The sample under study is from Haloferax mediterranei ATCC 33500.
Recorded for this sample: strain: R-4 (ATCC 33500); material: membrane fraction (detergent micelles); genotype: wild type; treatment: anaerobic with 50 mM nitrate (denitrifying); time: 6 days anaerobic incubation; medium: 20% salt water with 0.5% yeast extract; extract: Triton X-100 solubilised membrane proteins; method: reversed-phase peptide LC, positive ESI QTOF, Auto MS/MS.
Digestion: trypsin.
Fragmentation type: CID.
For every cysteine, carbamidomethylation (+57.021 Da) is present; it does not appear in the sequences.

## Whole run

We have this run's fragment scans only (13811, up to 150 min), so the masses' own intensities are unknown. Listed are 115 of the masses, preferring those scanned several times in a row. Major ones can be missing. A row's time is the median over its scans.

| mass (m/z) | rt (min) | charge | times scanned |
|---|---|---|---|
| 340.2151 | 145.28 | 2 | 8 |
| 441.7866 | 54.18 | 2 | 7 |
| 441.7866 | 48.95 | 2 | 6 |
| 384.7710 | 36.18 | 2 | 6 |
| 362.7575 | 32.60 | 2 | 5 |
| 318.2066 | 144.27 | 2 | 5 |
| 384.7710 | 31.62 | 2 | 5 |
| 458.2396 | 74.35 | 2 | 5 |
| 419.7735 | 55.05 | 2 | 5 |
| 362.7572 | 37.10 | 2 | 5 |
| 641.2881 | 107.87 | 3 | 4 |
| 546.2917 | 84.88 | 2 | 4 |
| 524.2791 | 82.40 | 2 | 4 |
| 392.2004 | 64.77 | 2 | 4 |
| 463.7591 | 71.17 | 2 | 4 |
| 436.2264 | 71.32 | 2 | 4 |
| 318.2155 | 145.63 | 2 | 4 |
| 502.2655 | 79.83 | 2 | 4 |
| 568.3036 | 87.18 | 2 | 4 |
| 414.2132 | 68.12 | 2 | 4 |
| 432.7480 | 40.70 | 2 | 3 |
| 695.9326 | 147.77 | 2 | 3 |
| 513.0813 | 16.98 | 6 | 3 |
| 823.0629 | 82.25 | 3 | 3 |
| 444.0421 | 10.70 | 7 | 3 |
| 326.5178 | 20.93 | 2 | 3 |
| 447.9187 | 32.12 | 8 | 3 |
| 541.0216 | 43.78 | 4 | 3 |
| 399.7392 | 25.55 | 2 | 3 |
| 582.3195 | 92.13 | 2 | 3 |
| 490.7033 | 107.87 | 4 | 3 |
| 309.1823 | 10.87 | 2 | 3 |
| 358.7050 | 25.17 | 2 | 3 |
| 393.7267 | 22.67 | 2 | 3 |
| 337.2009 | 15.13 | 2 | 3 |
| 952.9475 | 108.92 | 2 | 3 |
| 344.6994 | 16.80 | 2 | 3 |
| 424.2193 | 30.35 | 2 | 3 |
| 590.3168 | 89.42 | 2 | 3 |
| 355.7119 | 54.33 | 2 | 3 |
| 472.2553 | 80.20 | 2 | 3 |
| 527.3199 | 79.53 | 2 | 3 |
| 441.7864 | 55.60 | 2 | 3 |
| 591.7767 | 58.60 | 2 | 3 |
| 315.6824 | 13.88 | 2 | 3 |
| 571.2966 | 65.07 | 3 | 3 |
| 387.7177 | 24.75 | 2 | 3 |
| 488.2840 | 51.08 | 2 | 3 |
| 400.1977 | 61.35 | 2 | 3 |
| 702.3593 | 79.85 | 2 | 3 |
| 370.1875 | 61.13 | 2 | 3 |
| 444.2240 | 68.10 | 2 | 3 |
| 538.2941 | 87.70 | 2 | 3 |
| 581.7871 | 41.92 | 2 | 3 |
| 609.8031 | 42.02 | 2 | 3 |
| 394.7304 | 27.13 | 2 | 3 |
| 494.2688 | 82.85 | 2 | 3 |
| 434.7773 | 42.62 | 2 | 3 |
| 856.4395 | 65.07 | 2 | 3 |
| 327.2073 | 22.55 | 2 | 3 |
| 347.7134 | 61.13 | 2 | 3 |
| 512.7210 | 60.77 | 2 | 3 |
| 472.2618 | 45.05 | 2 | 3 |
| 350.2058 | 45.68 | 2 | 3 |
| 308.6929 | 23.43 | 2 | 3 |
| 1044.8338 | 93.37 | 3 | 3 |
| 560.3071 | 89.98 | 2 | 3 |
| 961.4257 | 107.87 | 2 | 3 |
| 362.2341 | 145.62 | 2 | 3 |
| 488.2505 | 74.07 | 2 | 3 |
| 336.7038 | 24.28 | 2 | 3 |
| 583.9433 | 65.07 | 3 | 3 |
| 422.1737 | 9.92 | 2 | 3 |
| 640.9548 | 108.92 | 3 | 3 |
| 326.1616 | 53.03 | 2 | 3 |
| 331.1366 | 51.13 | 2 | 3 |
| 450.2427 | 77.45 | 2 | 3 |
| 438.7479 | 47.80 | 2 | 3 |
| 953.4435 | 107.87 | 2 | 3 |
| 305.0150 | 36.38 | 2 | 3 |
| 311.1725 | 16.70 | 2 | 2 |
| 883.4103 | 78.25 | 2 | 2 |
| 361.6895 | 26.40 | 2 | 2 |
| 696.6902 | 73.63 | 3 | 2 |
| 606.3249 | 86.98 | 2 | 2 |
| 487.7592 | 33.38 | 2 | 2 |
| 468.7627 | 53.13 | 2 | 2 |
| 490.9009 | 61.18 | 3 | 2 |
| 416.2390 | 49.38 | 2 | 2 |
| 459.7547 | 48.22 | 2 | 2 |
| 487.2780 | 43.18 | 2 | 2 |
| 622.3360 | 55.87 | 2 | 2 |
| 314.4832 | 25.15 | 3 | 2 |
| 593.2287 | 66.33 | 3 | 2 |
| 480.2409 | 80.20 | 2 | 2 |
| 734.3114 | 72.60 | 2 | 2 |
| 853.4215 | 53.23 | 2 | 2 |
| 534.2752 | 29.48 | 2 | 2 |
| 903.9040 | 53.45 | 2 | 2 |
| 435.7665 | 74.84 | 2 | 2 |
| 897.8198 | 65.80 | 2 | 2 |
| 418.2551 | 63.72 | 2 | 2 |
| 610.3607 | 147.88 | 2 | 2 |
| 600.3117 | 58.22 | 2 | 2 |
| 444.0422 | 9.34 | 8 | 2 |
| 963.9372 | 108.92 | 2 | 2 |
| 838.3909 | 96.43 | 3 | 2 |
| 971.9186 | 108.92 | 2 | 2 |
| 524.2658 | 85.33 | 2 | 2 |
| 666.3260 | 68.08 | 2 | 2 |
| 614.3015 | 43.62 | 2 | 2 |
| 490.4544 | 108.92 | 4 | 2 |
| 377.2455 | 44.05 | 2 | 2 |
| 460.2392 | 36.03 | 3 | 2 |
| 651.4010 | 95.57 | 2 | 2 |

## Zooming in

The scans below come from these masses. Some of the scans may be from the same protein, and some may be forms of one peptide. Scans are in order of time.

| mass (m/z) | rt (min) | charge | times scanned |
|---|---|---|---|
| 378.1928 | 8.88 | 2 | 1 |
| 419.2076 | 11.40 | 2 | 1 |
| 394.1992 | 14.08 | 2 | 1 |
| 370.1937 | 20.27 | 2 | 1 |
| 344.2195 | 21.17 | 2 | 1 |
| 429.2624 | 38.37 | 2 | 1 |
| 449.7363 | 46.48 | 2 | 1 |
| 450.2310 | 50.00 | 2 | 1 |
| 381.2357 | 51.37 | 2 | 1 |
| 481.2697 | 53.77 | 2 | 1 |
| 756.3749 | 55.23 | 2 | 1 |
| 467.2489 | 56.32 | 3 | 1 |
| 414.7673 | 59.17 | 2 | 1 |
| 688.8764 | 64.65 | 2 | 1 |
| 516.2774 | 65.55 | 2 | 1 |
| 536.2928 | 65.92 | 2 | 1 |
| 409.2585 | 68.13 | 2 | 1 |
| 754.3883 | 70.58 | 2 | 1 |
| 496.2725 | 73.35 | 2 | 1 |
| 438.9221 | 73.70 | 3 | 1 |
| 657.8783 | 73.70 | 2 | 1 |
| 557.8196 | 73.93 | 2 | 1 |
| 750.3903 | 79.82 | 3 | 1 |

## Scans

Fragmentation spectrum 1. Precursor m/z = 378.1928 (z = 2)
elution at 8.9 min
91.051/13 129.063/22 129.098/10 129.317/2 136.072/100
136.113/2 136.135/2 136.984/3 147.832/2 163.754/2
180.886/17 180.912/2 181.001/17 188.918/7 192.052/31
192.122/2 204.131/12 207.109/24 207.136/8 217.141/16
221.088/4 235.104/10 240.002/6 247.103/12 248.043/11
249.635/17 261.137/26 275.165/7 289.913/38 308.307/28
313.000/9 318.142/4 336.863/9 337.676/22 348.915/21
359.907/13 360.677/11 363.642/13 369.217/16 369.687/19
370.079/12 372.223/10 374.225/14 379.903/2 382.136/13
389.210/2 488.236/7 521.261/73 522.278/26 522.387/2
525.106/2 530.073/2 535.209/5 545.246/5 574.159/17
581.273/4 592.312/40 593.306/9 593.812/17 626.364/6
Peak labels: 204.131 -> y2; 275.165 -> y3; 521.261 -> y5; 261.137 -> y5(2+); 235.104 -> b2; 382.136 -> b3; 129.098 -> y1-18; 318.142 -> b3-64; 207.109 -> a2; 136.072 -> imm(Y)
Top candidate: YAM(+15.99)VAGK
Conf.: 0.90
Also possible: n/a
Protein: Nitrous-oxide reductase (nosZ, I3R9L6)

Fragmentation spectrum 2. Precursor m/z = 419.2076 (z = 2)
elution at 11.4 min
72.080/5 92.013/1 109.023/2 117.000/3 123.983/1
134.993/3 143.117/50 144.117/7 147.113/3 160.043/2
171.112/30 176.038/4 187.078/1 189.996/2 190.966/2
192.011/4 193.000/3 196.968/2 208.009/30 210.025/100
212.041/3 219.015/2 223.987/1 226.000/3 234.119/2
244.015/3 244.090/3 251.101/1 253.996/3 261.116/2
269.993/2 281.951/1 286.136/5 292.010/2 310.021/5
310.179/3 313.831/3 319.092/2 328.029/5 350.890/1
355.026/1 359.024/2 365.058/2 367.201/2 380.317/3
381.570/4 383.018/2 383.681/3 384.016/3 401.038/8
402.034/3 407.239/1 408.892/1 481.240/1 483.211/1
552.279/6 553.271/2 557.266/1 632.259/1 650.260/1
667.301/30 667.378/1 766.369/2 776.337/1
Peak labels: 147.113 -> y1; 310.179 -> y2; 481.240 -> y4; 552.279 -> y5; 667.301 -> y6; 766.369 -> y7; 171.112 -> b2; 286.136 -> b3; 143.117 -> a2; 244.090 -> int. DAG; 72.080 -> imm(V)
Top candidate: AVDAGNYK
Conf.: 0.99
Also possible: n/a
Protein: Nitrous-oxide reductase (nosZ, I3R9L6)

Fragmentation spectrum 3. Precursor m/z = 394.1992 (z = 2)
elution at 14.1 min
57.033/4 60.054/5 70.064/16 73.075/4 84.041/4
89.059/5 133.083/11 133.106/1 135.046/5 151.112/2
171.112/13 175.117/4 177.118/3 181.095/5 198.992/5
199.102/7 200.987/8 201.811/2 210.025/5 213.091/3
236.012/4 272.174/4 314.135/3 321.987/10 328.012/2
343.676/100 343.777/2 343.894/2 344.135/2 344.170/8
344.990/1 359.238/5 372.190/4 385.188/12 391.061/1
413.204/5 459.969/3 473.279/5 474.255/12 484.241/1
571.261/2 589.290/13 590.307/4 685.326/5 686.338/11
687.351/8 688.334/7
Peak labels: 175.117 -> y1; 359.238 -> y3; 474.255 -> y4; 589.290 -> y5; 686.338 -> y6; 343.676 -> y6(2+); 314.135 -> b3; 181.095 -> b2-18; 171.112 -> a2; 385.188 -> precursor-18(2+); 70.064 -> imm(P)
Top candidate: TPDDLAR
Conf.: 0.90
Also possible: n/a
Protein: proline dehydrogenase (yusM, I3R3V4)

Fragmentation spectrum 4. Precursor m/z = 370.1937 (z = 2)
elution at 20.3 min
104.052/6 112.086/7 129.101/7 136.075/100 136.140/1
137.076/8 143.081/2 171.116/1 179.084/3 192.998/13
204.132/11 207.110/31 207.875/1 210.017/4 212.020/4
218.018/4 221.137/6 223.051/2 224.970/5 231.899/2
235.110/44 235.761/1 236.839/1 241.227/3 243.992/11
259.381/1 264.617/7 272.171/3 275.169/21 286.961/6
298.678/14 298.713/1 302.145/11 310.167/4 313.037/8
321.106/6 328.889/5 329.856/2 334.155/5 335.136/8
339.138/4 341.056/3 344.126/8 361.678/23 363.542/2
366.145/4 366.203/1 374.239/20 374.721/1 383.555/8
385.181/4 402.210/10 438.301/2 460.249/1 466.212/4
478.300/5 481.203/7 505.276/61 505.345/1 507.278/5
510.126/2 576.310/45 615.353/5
Against scan 1, this peptide measures about 16.00 Da lighter. Shared peaks include scan 1's b2, y2 and y3. Moved by the same mass: that scan's b3 to 366.145, y5 to 505.276.
Peak labels: 204.132 -> y2; 275.169 -> y3; 374.239 -> y4; 505.276 -> y5; 576.310 -> y6; 235.110 -> b2; 366.145 -> b3; 129.101 -> y1-18; 207.110 -> a2; 361.678 -> precursor-17(2+); 104.052 -> imm(M); 136.075 -> imm(Y); 137.076 -> imm(Y) M+1
Top candidate: YAMVAGK
Conf.: 0.99
Also possible: n/a
Protein: Nitrous-oxide reductase (nosZ, I3R9L6)

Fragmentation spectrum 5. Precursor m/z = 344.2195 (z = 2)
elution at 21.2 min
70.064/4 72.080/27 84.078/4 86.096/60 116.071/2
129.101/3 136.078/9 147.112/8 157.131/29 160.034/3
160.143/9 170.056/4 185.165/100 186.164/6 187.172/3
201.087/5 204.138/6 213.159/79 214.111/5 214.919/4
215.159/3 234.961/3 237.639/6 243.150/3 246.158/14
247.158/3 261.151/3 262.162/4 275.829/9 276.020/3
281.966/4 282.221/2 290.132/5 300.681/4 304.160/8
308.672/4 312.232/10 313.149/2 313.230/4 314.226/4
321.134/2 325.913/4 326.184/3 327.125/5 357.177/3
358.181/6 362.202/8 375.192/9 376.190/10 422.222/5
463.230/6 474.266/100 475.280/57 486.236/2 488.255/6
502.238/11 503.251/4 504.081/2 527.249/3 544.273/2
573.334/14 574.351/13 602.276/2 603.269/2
Peak labels: 147.112 -> y1; 204.138 -> y2; 261.151 -> y3; 362.202 -> y4; 475.280 -> y5; 574.351 -> y6; 213.159 -> b2; 129.101 -> y1-18; 185.165 -> a2; 72.080 -> imm(V); 86.096 -> imm(L/I)
Top candidate: IVITGGK
Conf.: 0.85
Also possible: n/a
Protein: TATA-box-binding protein (tbp2, I3R5L2)

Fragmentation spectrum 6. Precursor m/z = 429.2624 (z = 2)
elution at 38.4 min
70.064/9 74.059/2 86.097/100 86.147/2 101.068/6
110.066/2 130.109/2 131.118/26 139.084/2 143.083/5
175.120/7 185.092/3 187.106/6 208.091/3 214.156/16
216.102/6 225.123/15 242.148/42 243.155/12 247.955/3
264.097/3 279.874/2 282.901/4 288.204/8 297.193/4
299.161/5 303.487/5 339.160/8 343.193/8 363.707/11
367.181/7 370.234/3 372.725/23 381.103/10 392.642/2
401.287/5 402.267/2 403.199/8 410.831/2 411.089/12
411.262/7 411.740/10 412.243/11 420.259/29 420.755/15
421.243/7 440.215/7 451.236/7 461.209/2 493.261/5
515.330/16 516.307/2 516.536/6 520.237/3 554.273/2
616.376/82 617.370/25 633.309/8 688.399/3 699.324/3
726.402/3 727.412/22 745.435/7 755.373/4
Peak labels: 175.120 -> y1; 288.204 -> y2; 401.287 -> y3; 515.330 -> y4; 616.376 -> y5; 372.725 -> y6(2+); 242.148 -> b2; 343.193 -> b3; 727.412 -> y6-17; 225.123 -> b2-17; 440.215 -> b4-17; 214.156 -> a2; 420.259 -> precursor-18(2+); 420.755 -> precursor-17(2+); 74.059 -> imm(T); 86.097 -> imm(L/I)
Top candidate: LQTNLIR
Conf.: 0.99
Also possible: n/a
Protein: Probable histidine ammonia-lyase (hutH, I3RB43)

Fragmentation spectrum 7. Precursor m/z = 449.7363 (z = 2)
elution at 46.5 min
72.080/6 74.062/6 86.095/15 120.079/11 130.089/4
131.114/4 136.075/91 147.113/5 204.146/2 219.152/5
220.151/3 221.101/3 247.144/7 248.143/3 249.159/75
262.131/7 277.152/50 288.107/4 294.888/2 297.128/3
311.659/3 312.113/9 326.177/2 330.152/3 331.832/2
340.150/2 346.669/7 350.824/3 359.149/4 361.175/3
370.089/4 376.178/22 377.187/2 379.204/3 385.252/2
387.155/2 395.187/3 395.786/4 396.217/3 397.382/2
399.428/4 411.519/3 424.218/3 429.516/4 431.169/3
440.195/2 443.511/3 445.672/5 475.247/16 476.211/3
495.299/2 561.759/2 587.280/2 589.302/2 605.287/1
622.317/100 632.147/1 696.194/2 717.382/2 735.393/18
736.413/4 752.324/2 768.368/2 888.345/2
Peak labels: 147.113 -> y1; 376.178 -> y3; 475.247 -> y4; 622.317 -> y5; 311.659 -> y5(2+); 735.393 -> y6; 277.152 -> b2; 424.218 -> b3; 130.089 -> y1-17; 359.149 -> y3-17; 605.287 -> y5-17; 717.382 -> y6-18; 249.159 -> a2; 396.217 -> a3; 247.144 -> int. FV; 476.211 -> int. FVND; 72.080 -> imm(V); 86.095 -> imm(L/I); 120.079 -> imm(F); 136.075 -> imm(Y)
Top candidate: YLFVNDK
Conf.: 0.99
Also possible: n/a
Protein: Nitrous-oxide reductase (nosZ, I3R9L6)

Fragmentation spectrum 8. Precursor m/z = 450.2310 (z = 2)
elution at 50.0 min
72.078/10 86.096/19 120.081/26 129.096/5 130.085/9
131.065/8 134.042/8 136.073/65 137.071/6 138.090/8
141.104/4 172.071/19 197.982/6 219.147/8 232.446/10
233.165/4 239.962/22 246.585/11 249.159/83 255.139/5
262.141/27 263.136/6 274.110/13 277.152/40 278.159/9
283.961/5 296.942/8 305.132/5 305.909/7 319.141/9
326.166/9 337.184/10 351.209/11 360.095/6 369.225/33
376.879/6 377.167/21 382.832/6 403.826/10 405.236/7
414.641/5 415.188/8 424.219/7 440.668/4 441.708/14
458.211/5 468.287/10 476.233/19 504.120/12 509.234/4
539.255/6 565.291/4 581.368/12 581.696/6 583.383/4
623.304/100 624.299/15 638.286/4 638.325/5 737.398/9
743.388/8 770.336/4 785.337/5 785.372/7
Compared with scan 7, the neutral mass is about 0.99 Da heavier. The peaks in common include scan 7's b2 and b3. Shifted by that mass: that scan's y3 to 377.167, y4 to 476.233, y5 to 623.304.
Peak labels: 262.141 -> y2; 377.167 -> y3; 476.233 -> y4; 623.304 -> y5; 277.152 -> b2; 424.219 -> b3; 638.325 -> b5; 130.085 -> y1-17; 249.159 -> a2; 441.708 -> precursor-17(2+); 86.096 -> imm(L/I); 120.081 -> imm(F)
Top candidate: YLFVN(+0.98)DK
Conf.: 0.85
Also possible: n/a
Protein: Nitrous-oxide reductase (nosZ, I3R9L6)

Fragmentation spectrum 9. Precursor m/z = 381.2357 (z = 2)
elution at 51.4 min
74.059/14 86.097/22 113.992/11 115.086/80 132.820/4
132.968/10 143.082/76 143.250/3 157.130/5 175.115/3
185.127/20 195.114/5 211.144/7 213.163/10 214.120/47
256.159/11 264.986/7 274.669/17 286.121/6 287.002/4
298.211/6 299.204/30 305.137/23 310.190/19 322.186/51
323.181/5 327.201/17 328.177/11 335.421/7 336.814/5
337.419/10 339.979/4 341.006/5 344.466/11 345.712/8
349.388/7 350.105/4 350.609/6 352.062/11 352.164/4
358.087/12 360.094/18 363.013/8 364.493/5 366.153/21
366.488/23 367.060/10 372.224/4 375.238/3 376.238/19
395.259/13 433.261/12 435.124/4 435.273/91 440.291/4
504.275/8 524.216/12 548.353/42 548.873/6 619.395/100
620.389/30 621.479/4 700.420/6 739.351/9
Peak labels: 322.186 -> y2; 435.273 -> y3; 548.353 -> y4; 619.395 -> y5; 345.712 -> y6(2+); 143.082 -> b2; 214.120 -> b3; 327.201 -> b4; 440.291 -> b5; 115.086 -> a2; 185.127 -> int. AL; 298.211 -> int. ALI; 86.097 -> imm(L/I)
Top candidate: AAALIFR
Conf.: 0.95
Also possible: n/a
Protein: TATA-box-binding protein (tbp2, I3R5L2)

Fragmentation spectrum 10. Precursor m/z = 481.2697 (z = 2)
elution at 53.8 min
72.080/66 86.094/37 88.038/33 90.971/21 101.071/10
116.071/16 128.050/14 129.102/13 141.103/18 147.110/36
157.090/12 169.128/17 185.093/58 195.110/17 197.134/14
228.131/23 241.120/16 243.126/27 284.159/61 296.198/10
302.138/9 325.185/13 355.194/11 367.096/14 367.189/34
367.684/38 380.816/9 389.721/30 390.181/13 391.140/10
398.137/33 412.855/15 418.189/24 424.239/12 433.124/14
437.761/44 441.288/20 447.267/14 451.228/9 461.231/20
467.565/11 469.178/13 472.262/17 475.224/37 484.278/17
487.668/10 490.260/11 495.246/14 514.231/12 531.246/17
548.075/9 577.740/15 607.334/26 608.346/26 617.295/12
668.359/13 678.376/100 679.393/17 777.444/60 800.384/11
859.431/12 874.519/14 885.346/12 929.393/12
Peak labels: 147.110 -> y1; 607.334 -> y5; 678.376 -> y6; 777.444 -> y7; 874.519 -> y8; 437.761 -> y8(2+); 185.093 -> b2; 284.159 -> b3; 355.194 -> b4; 129.102 -> y1-18; 472.262 -> precursor-18(2+); 72.080 -> imm(V); 86.094 -> imm(L/I)
Top candidate: SPVALEFAK
Conf.: 0.95
Also possible: n/a
Protein: 3-hydroxybutyryl-CoA dehydratase (paaG, I3RB65)

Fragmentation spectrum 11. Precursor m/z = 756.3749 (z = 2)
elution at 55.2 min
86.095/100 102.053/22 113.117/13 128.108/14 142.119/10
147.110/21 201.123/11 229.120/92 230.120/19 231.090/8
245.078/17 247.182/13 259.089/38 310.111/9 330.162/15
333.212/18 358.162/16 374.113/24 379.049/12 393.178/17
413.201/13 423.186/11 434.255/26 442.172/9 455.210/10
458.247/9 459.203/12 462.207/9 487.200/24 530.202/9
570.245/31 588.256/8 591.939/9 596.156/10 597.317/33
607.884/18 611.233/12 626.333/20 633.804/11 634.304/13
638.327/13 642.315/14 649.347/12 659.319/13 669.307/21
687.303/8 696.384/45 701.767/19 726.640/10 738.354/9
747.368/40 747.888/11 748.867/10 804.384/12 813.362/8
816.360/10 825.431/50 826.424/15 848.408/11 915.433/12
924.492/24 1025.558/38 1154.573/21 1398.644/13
Peak labels: 147.110 -> y1; 333.212 -> y3; 434.255 -> y4; 597.317 -> y5; 696.384 -> y6; 825.431 -> y7; 924.492 -> y8; 1025.558 -> y9; 1154.573 -> y10; 642.315 -> y11(2+); 1398.644 -> y12; 229.120 -> b2; 358.162 -> b3; 487.200 -> b4; 588.256 -> b5; 687.303 -> b6; 816.360 -> b7; 915.433 -> b8; 633.804 -> y11-17(2+); 570.245 -> b5-18; 669.307 -> b6-18; 201.123 -> a2; 330.162 -> a3; 459.203 -> a4; 659.319 -> a6; 747.368 -> precursor-18(2+); 259.089 -> int. EE; 86.095 -> imm(L/I); 634.304 -> y11-17(2+) M+1
Top candidate: IDEETVEVYTSVK
Conf.: 0.99
Also possible: n/a
Protein: Nitrous-oxide reductase (nosZ, I3R9L6)

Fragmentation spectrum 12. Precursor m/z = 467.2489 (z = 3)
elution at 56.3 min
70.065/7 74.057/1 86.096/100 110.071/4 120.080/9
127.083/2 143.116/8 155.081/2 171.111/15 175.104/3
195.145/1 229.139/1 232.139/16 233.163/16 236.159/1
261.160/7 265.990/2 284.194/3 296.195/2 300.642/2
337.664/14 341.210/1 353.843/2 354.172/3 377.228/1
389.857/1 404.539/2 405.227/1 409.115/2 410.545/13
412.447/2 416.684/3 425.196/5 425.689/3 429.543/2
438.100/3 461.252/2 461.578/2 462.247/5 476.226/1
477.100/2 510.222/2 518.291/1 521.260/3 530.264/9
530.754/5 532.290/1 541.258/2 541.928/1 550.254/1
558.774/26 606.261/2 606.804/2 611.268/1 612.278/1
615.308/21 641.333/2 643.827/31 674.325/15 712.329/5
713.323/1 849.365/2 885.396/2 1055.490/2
Peak labels: 232.139 -> y2; 510.222 -> y4; 611.268 -> y5; 712.329 -> y6; 425.196 -> y7(2+); 530.264 -> y9(2+); 558.774 -> y10(2+); 615.308 -> y11(2+); 410.545 -> y11(3+); 643.827 -> y12(2+); 171.111 -> b2; 284.194 -> b3; 416.684 -> y7-17(2+); 521.260 -> y9-18(2+); 550.254 -> y10-17(2+); 606.804 -> y11-17(2+); 518.291 -> b10-18(2+); 143.116 -> a2; 461.252 -> precursor-18(3+); 461.578 -> precursor-17(3+); 155.081 -> int. GP; 70.065 -> imm(P); 86.096 -> imm(L/I); 110.071 -> imm(H)
Top candidate: LGLGPLHTTYDGR
Conf.: 0.99
Also possible: n/a
Protein: Nitrous-oxide reductase (nosZ, I3R9L6)

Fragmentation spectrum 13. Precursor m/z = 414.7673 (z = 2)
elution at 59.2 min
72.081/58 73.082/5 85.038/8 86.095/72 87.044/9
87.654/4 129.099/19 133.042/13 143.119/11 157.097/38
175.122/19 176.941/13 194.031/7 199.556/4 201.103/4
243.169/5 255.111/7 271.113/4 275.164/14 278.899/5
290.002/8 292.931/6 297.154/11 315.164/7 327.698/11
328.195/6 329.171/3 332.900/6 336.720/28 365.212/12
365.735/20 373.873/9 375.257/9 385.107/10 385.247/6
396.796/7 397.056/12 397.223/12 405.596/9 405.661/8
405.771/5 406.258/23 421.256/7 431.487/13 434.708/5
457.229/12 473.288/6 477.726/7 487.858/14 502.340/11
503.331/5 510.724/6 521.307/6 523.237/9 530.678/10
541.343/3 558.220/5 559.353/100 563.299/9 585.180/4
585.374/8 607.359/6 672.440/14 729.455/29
Peak labels: 175.122 -> y1; 502.340 -> y4; 559.353 -> y5; 672.440 -> y6; 336.720 -> y6(2+); 729.455 -> y7; 157.097 -> b2; 541.343 -> b6; 405.771 -> precursor-18(2+); 406.258 -> precursor-17(2+); 385.247 -> int. IGTI; 72.081 -> imm(V); 86.095 -> imm(L/I)
Top candidate: VGIGTILR
Conf.: 0.99
Also possible: n/a
Protein: MFS transporter (HFX_1246, I3R3Z9)

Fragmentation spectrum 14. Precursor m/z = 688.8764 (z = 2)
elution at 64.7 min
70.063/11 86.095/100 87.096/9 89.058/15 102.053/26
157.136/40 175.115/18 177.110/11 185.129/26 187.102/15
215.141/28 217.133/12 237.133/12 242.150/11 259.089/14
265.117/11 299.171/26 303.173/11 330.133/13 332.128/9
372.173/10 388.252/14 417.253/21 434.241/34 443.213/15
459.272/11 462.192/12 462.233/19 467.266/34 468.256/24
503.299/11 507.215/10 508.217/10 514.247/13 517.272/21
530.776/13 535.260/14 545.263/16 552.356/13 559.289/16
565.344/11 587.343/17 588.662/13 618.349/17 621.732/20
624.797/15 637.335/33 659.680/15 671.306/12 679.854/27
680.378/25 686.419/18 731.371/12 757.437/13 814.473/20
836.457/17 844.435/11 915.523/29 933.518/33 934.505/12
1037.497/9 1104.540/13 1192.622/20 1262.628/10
Peak labels: 417.253 -> y3; 587.343 -> y5; 686.419 -> y6; 814.473 -> y8; 915.523 -> y9; 1192.622 -> y12; 185.129 -> b2; 242.150 -> b3; 299.171 -> b4; 462.233 -> b5; 545.263 -> b6-18; 157.136 -> a2; 434.241 -> a5; 86.095 -> imm(L/I); 102.053 -> imm(E)
Top candidate: LAGGYTGAVAVLER
Conf.: 0.99
Also possible: n/a
Protein: Amidohydrolase (abgB, I3R4L9)
Likely also present: IEEAPFATLTQR, 2+, precursor 688.36. Ions: 372.173 -> b3; 443.213 -> b4; 836.457 -> y7; 933.518 -> y8; 1262.628 -> y11

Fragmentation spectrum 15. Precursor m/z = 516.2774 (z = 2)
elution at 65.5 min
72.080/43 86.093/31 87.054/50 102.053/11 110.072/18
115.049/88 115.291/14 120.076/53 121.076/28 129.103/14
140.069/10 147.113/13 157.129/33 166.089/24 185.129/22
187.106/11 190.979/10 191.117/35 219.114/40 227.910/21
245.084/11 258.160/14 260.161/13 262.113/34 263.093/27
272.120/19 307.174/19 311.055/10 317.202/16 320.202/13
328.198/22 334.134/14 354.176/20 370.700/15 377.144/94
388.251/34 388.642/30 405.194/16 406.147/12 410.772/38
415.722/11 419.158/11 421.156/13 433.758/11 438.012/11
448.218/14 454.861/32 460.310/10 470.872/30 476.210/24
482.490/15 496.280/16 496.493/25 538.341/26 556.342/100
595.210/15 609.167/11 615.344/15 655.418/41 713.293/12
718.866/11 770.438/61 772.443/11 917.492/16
Peak labels: 147.113 -> y1; 388.251 -> y3; 556.342 -> y5; 655.418 -> y6; 770.438 -> y7; 917.492 -> y8; 115.049 -> b1; 262.113 -> b2; 377.144 -> b3; 476.210 -> b4; 87.054 -> a1; 448.218 -> a4; 72.080 -> imm(V)
Top candidate: (+43.01)-AFDVPAIQK
Conf.: 0.85
Also possible: n/a
Protein: Nitrous-oxide reductase (nosZ, I3R9L6)

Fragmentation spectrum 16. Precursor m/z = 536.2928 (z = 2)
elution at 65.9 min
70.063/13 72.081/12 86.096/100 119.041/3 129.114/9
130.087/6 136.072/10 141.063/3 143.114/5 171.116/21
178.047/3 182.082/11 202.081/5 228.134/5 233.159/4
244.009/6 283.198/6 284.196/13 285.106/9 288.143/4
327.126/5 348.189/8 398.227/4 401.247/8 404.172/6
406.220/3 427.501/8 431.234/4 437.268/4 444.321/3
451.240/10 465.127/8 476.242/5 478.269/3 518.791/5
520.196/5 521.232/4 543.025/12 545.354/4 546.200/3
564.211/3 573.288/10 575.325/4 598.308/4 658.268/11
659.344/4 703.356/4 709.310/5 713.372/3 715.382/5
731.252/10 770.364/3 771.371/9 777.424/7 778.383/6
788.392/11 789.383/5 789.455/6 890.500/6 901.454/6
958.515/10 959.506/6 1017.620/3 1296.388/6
Compared with scan 12, this peptide measures about 328.15 Da lighter. Recurring here: that scan's b2 and b3. Shifted by that mass, divided by the ion's charge: scan 12's y11(2+) to 451.240 (y8(2+) here).
Peak labels: 182.082 -> y1; 521.232 -> y4; 788.392 -> y7; 451.240 -> y8(2+); 958.515 -> y9; 171.116 -> b2; 284.196 -> b3; 789.455 -> b8; 890.500 -> b9; 713.372 -> y6-18; 228.134 -> int. GLG; 70.063 -> imm(P); 86.096 -> imm(L/I)
Top candidate: LGLGPLHTTY
Conf.: 0.98
Also possible: n/a
Protein: Nitrous-oxide reductase (nosZ, I3R9L6)

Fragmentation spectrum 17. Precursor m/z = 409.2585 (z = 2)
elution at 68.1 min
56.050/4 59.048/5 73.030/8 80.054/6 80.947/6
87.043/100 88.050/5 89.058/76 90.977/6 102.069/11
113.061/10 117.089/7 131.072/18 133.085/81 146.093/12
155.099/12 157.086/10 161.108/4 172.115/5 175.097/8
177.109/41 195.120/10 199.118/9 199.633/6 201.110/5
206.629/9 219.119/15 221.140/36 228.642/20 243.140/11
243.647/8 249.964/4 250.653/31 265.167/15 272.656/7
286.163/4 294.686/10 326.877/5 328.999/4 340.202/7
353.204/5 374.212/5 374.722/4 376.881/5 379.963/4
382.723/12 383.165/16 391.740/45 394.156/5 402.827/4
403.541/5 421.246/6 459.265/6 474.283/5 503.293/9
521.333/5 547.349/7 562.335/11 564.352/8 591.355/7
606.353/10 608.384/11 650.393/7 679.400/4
Peak labels: none made
Top candidate: unidentified

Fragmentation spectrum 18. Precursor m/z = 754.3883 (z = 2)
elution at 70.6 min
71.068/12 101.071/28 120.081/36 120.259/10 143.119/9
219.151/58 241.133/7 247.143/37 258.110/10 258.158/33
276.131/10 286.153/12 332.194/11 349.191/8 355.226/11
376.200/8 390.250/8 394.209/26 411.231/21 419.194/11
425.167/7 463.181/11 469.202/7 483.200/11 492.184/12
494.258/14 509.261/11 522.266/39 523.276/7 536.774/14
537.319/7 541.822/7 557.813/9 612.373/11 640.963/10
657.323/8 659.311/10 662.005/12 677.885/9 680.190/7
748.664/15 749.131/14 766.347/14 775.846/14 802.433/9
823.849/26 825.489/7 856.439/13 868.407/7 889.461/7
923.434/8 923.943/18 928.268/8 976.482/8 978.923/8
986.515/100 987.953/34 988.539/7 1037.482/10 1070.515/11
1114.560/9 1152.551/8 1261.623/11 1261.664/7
Peak labels: 332.194 -> y4; 802.433 -> y8; 889.461 -> y9; 986.515 -> y10; 1114.560 -> y11; 1261.623 -> y12; 247.143 -> b2; 394.209 -> b3; 522.266 -> b4; 376.200 -> b3-18; 219.151 -> a2; 101.071 -> imm(Q); 120.081 -> imm(F)
Top candidate: VFFQPSEELVAGGK
Conf.: 0.90
Also possible: n/a
Protein: Amidohydrolase (abgB, I3R4L9)

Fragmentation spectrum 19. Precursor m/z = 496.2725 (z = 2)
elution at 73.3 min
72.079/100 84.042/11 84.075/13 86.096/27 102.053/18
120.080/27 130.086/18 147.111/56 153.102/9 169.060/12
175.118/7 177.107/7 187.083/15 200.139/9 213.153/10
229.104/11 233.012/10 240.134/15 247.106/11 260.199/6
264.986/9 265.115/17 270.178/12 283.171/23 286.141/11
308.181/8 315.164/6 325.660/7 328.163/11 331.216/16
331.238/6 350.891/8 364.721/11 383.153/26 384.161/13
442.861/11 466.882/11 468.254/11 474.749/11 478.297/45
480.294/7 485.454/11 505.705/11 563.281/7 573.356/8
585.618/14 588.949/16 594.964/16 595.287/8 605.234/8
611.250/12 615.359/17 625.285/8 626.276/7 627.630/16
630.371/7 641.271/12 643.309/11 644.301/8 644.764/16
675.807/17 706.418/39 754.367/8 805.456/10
Peak labels: 147.111 -> y1; 260.199 -> y2; 331.238 -> y3; 478.297 -> y4; 706.418 -> y6; 286.141 -> b3; 130.086 -> y1-17; 169.060 -> b2-18; 383.153 -> b4-18; 643.309 -> b6-18; 102.053 -> a1; 72.079 -> imm(V); 86.096 -> imm(L/I); 120.080 -> imm(F)
Top candidate: EGVDLFAIK
Conf.: 0.90
Also possible: n/a
Protein: DUF4268 domain-containing protein (HFX_0897, I3R308)

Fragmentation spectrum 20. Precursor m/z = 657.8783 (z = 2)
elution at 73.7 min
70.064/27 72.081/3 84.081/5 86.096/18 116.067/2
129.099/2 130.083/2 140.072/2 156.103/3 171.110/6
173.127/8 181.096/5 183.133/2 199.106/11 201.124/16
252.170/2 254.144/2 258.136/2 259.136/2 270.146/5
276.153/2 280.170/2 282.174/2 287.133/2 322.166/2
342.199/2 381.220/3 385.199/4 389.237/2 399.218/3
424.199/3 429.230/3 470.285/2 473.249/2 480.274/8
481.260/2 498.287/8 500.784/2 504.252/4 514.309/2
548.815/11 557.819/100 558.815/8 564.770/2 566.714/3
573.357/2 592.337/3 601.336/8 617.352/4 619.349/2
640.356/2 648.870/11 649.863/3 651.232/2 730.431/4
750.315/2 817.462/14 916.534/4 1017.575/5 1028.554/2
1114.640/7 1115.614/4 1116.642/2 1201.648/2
Peak labels: 276.153 -> y2; 389.237 -> y3; 617.352 -> y5; 730.431 -> y6; 817.462 -> y7; 916.534 -> y8; 1017.575 -> y9; 1114.640 -> y10; 557.819 -> y10(2+); 1201.648 -> y11; 601.336 -> y11(2+); 201.124 -> b2; 399.218 -> b4; 498.287 -> b5; 500.784 -> y9-17(2+); 548.815 -> y10-18(2+); 592.337 -> y11-18(2+); 280.170 -> b3-18; 381.220 -> b4-18; 480.274 -> b5-18; 173.127 -> a2; 648.870 -> precursor-18(2+); 171.110 -> int. PT-28; 181.096 -> int. PT-18; 199.106 -> int. PT; 342.199 -> int. IID; 429.230 -> int. SIID; 70.064 -> imm(P); 72.081 -> imm(V); 84.081 -> imm(K-17); 86.096 -> imm(L/I)
Top candidate: LSPTVSIIDIEK
Conf.: 0.99
Also possible: n/a
Protein: Nitrous-oxide reductase (nosZ, I3R9L6)

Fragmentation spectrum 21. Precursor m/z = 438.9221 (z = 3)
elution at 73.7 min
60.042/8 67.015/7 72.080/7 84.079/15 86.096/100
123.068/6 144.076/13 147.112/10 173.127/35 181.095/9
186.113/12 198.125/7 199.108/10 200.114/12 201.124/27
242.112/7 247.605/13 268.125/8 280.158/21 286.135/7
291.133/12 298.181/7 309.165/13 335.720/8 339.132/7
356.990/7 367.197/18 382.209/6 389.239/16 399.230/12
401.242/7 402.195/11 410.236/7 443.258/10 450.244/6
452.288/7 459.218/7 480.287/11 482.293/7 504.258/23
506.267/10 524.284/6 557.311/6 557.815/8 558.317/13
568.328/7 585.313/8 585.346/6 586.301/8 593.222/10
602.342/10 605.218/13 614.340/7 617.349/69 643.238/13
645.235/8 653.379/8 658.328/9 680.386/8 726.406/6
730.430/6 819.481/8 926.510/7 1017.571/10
Same neutral mass as scan 20, in a different charge state and at about the same time. Shared peaks include that scan's b2, y3, y5, y6, y9 and y10(2+).
Peak labels: 147.112 -> y1; 389.239 -> y3; 504.258 -> y4; 617.349 -> y5; 730.430 -> y6; 1017.571 -> y9; 557.815 -> y10(2+); 201.124 -> b2; 298.181 -> b3; 399.230 -> b4; 585.313 -> b6; 926.510 -> b9; 480.287 -> b5-18; 680.386 -> b7-18; 173.127 -> a2; 181.095 -> int. PT-18; 199.108 -> int. PT; 268.125 -> int. SPT-18; 286.135 -> int. SPT; 72.080 -> imm(V); 84.079 -> imm(K-17); 86.096 -> imm(L/I)
Top candidate: LSPTVSIIDIEK
Conf.: 0.99
Also possible: n/a
Protein: Nitrous-oxide reductase (nosZ, I3R9L6)

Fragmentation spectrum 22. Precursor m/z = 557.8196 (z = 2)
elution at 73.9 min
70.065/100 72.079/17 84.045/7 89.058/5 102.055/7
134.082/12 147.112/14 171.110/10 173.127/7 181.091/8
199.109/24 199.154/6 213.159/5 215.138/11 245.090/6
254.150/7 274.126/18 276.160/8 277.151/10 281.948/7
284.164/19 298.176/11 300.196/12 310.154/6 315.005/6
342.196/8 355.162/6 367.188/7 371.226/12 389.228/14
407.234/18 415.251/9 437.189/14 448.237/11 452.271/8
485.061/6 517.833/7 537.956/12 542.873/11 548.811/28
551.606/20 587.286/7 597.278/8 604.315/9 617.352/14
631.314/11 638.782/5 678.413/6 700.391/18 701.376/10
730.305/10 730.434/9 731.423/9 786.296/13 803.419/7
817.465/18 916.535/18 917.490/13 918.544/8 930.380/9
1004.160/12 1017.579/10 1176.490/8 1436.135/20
Compared with scan 20, the neutral mass is about 200.12 Da lighter. The peaks in common include that scan's y2, y5, y6, y7, y8 and y9. Moved by the same mass: that scan's b5 to 298.176 (b3 here).
Peak labels: 147.112 -> y1; 276.160 -> y2; 617.352 -> y5; 730.434 -> y6; 817.465 -> y7; 916.535 -> y8; 1017.579 -> y9; 199.109 -> b2; 298.176 -> b3; 371.226 -> y3-18; 171.110 -> a2; 548.811 -> precursor-18(2+); 70.065 -> imm(P); 72.079 -> imm(V); 84.045 -> imm(E-18); 102.055 -> imm(E)
Top candidate: PTVSIIDIEK
Conf.: 0.99
Also possible: n/a
Protein: Nitrous-oxide reductase (nosZ, I3R9L6)

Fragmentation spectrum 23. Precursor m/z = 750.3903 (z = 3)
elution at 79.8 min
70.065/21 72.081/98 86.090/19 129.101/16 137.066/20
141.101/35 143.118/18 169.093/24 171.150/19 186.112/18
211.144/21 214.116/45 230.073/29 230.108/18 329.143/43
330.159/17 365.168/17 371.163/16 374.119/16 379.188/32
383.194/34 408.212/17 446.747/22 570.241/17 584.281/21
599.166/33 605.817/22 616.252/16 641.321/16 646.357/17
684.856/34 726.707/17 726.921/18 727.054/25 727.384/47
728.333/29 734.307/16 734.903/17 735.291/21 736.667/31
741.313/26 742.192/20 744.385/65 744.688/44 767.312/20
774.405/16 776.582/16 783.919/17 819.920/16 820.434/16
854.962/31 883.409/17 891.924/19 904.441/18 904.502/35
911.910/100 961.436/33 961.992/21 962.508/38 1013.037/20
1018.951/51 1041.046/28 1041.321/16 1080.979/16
Peak labels: 446.747 -> y8(2+); 605.817 -> y11(2+); 684.856 -> y13(2+); 783.919 -> y15(2+); 854.962 -> y17(2+); 904.502 -> y18(2+); 961.992 -> y19(2+); 1041.046 -> y21(2+); 141.101 -> a2; 744.385 -> precursor-18(3+); 70.065 -> imm(P); 72.081 -> imm(V)
Top candidate: APGTDVAAVVSAGNFHGEPLALR
Conf.: 0.90
Also possible: n/a
Protein: Probable histidine ammonia-lyase (hutH, I3RB43)

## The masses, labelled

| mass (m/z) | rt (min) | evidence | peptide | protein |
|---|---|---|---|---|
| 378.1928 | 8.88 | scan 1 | YAM(+15.99)VAGK | nosZ |
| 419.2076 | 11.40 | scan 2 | AVDAGNYK | nosZ |
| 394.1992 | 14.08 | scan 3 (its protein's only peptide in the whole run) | TPDDLAR | yusM (rests on one peptide) |
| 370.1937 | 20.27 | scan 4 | YAMVAGK | nosZ |
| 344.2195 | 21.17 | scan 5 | IVITGGK | tbp2 |
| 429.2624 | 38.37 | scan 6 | LQTNLIR | hutH |
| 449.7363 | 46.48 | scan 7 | YLFVNDK | nosZ |
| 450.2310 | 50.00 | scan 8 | YLFVN(+0.98)DK | nosZ |
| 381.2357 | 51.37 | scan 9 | AAALIFR | tbp2 |
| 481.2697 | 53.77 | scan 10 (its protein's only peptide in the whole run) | SPVALEFAK | paaG (rests on one peptide) |
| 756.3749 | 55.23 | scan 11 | IDEETVEVYTSVK | nosZ |
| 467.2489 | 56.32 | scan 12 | LGLGPLHTTYDGR | nosZ |
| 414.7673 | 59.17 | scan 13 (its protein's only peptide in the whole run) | VGIGTILR | MFS transporter (I3R3Z9) (rests on one peptide) |
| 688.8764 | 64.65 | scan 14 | LAGGYTGAVAVLER | abgB |
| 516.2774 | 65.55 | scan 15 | (+43.01)-AFDVPAIQK | nosZ |
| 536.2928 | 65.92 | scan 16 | LGLGPLHTTY | nosZ |
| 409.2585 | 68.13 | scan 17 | not assigned | - |
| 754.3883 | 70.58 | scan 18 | VFFQPSEELVAGGK | abgB |
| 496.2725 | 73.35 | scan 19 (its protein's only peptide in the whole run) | EGVDLFAIK | DUF4268 domain-containing protein (I3R308) (rests on one peptide) |
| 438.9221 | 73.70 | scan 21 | LSPTVSIIDIEK | nosZ |
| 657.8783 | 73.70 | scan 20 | LSPTVSIIDIEK | nosZ |
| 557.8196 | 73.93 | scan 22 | PTVSIIDIEK | nosZ |
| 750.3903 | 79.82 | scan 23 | APGTDVAAVVSAGNFHGEPLALR | hutH |

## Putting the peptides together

- Scans 1, 2, 4, 7, 8, 11, 12, 15, 16, 20, 21 and 22: 9 peptides of Nitrous-oxide reductase (nosZ, I3R9L6). These scans cover residues 183-189, 314-330, 374-392, 409-421 and 570-582 of its 670 residues.
- Scans 5 and 9: 2 peptides of TATA-box-binding protein (tbp2, I3R5L2). These scans cover residues 54-60 and 157-163 of its 186 residues.
- Scans 6 and 23: 2 peptides of Probable histidine ammonia-lyase (hutH, I3RB43). These scans cover residues 82-88 and 332-354 of its 525 residues.
- Scans 14 and 18: 2 peptides of Amidohydrolase (abgB, I3R4L9). These scans cover residues 87-100 and 170-183 of its 427 residues.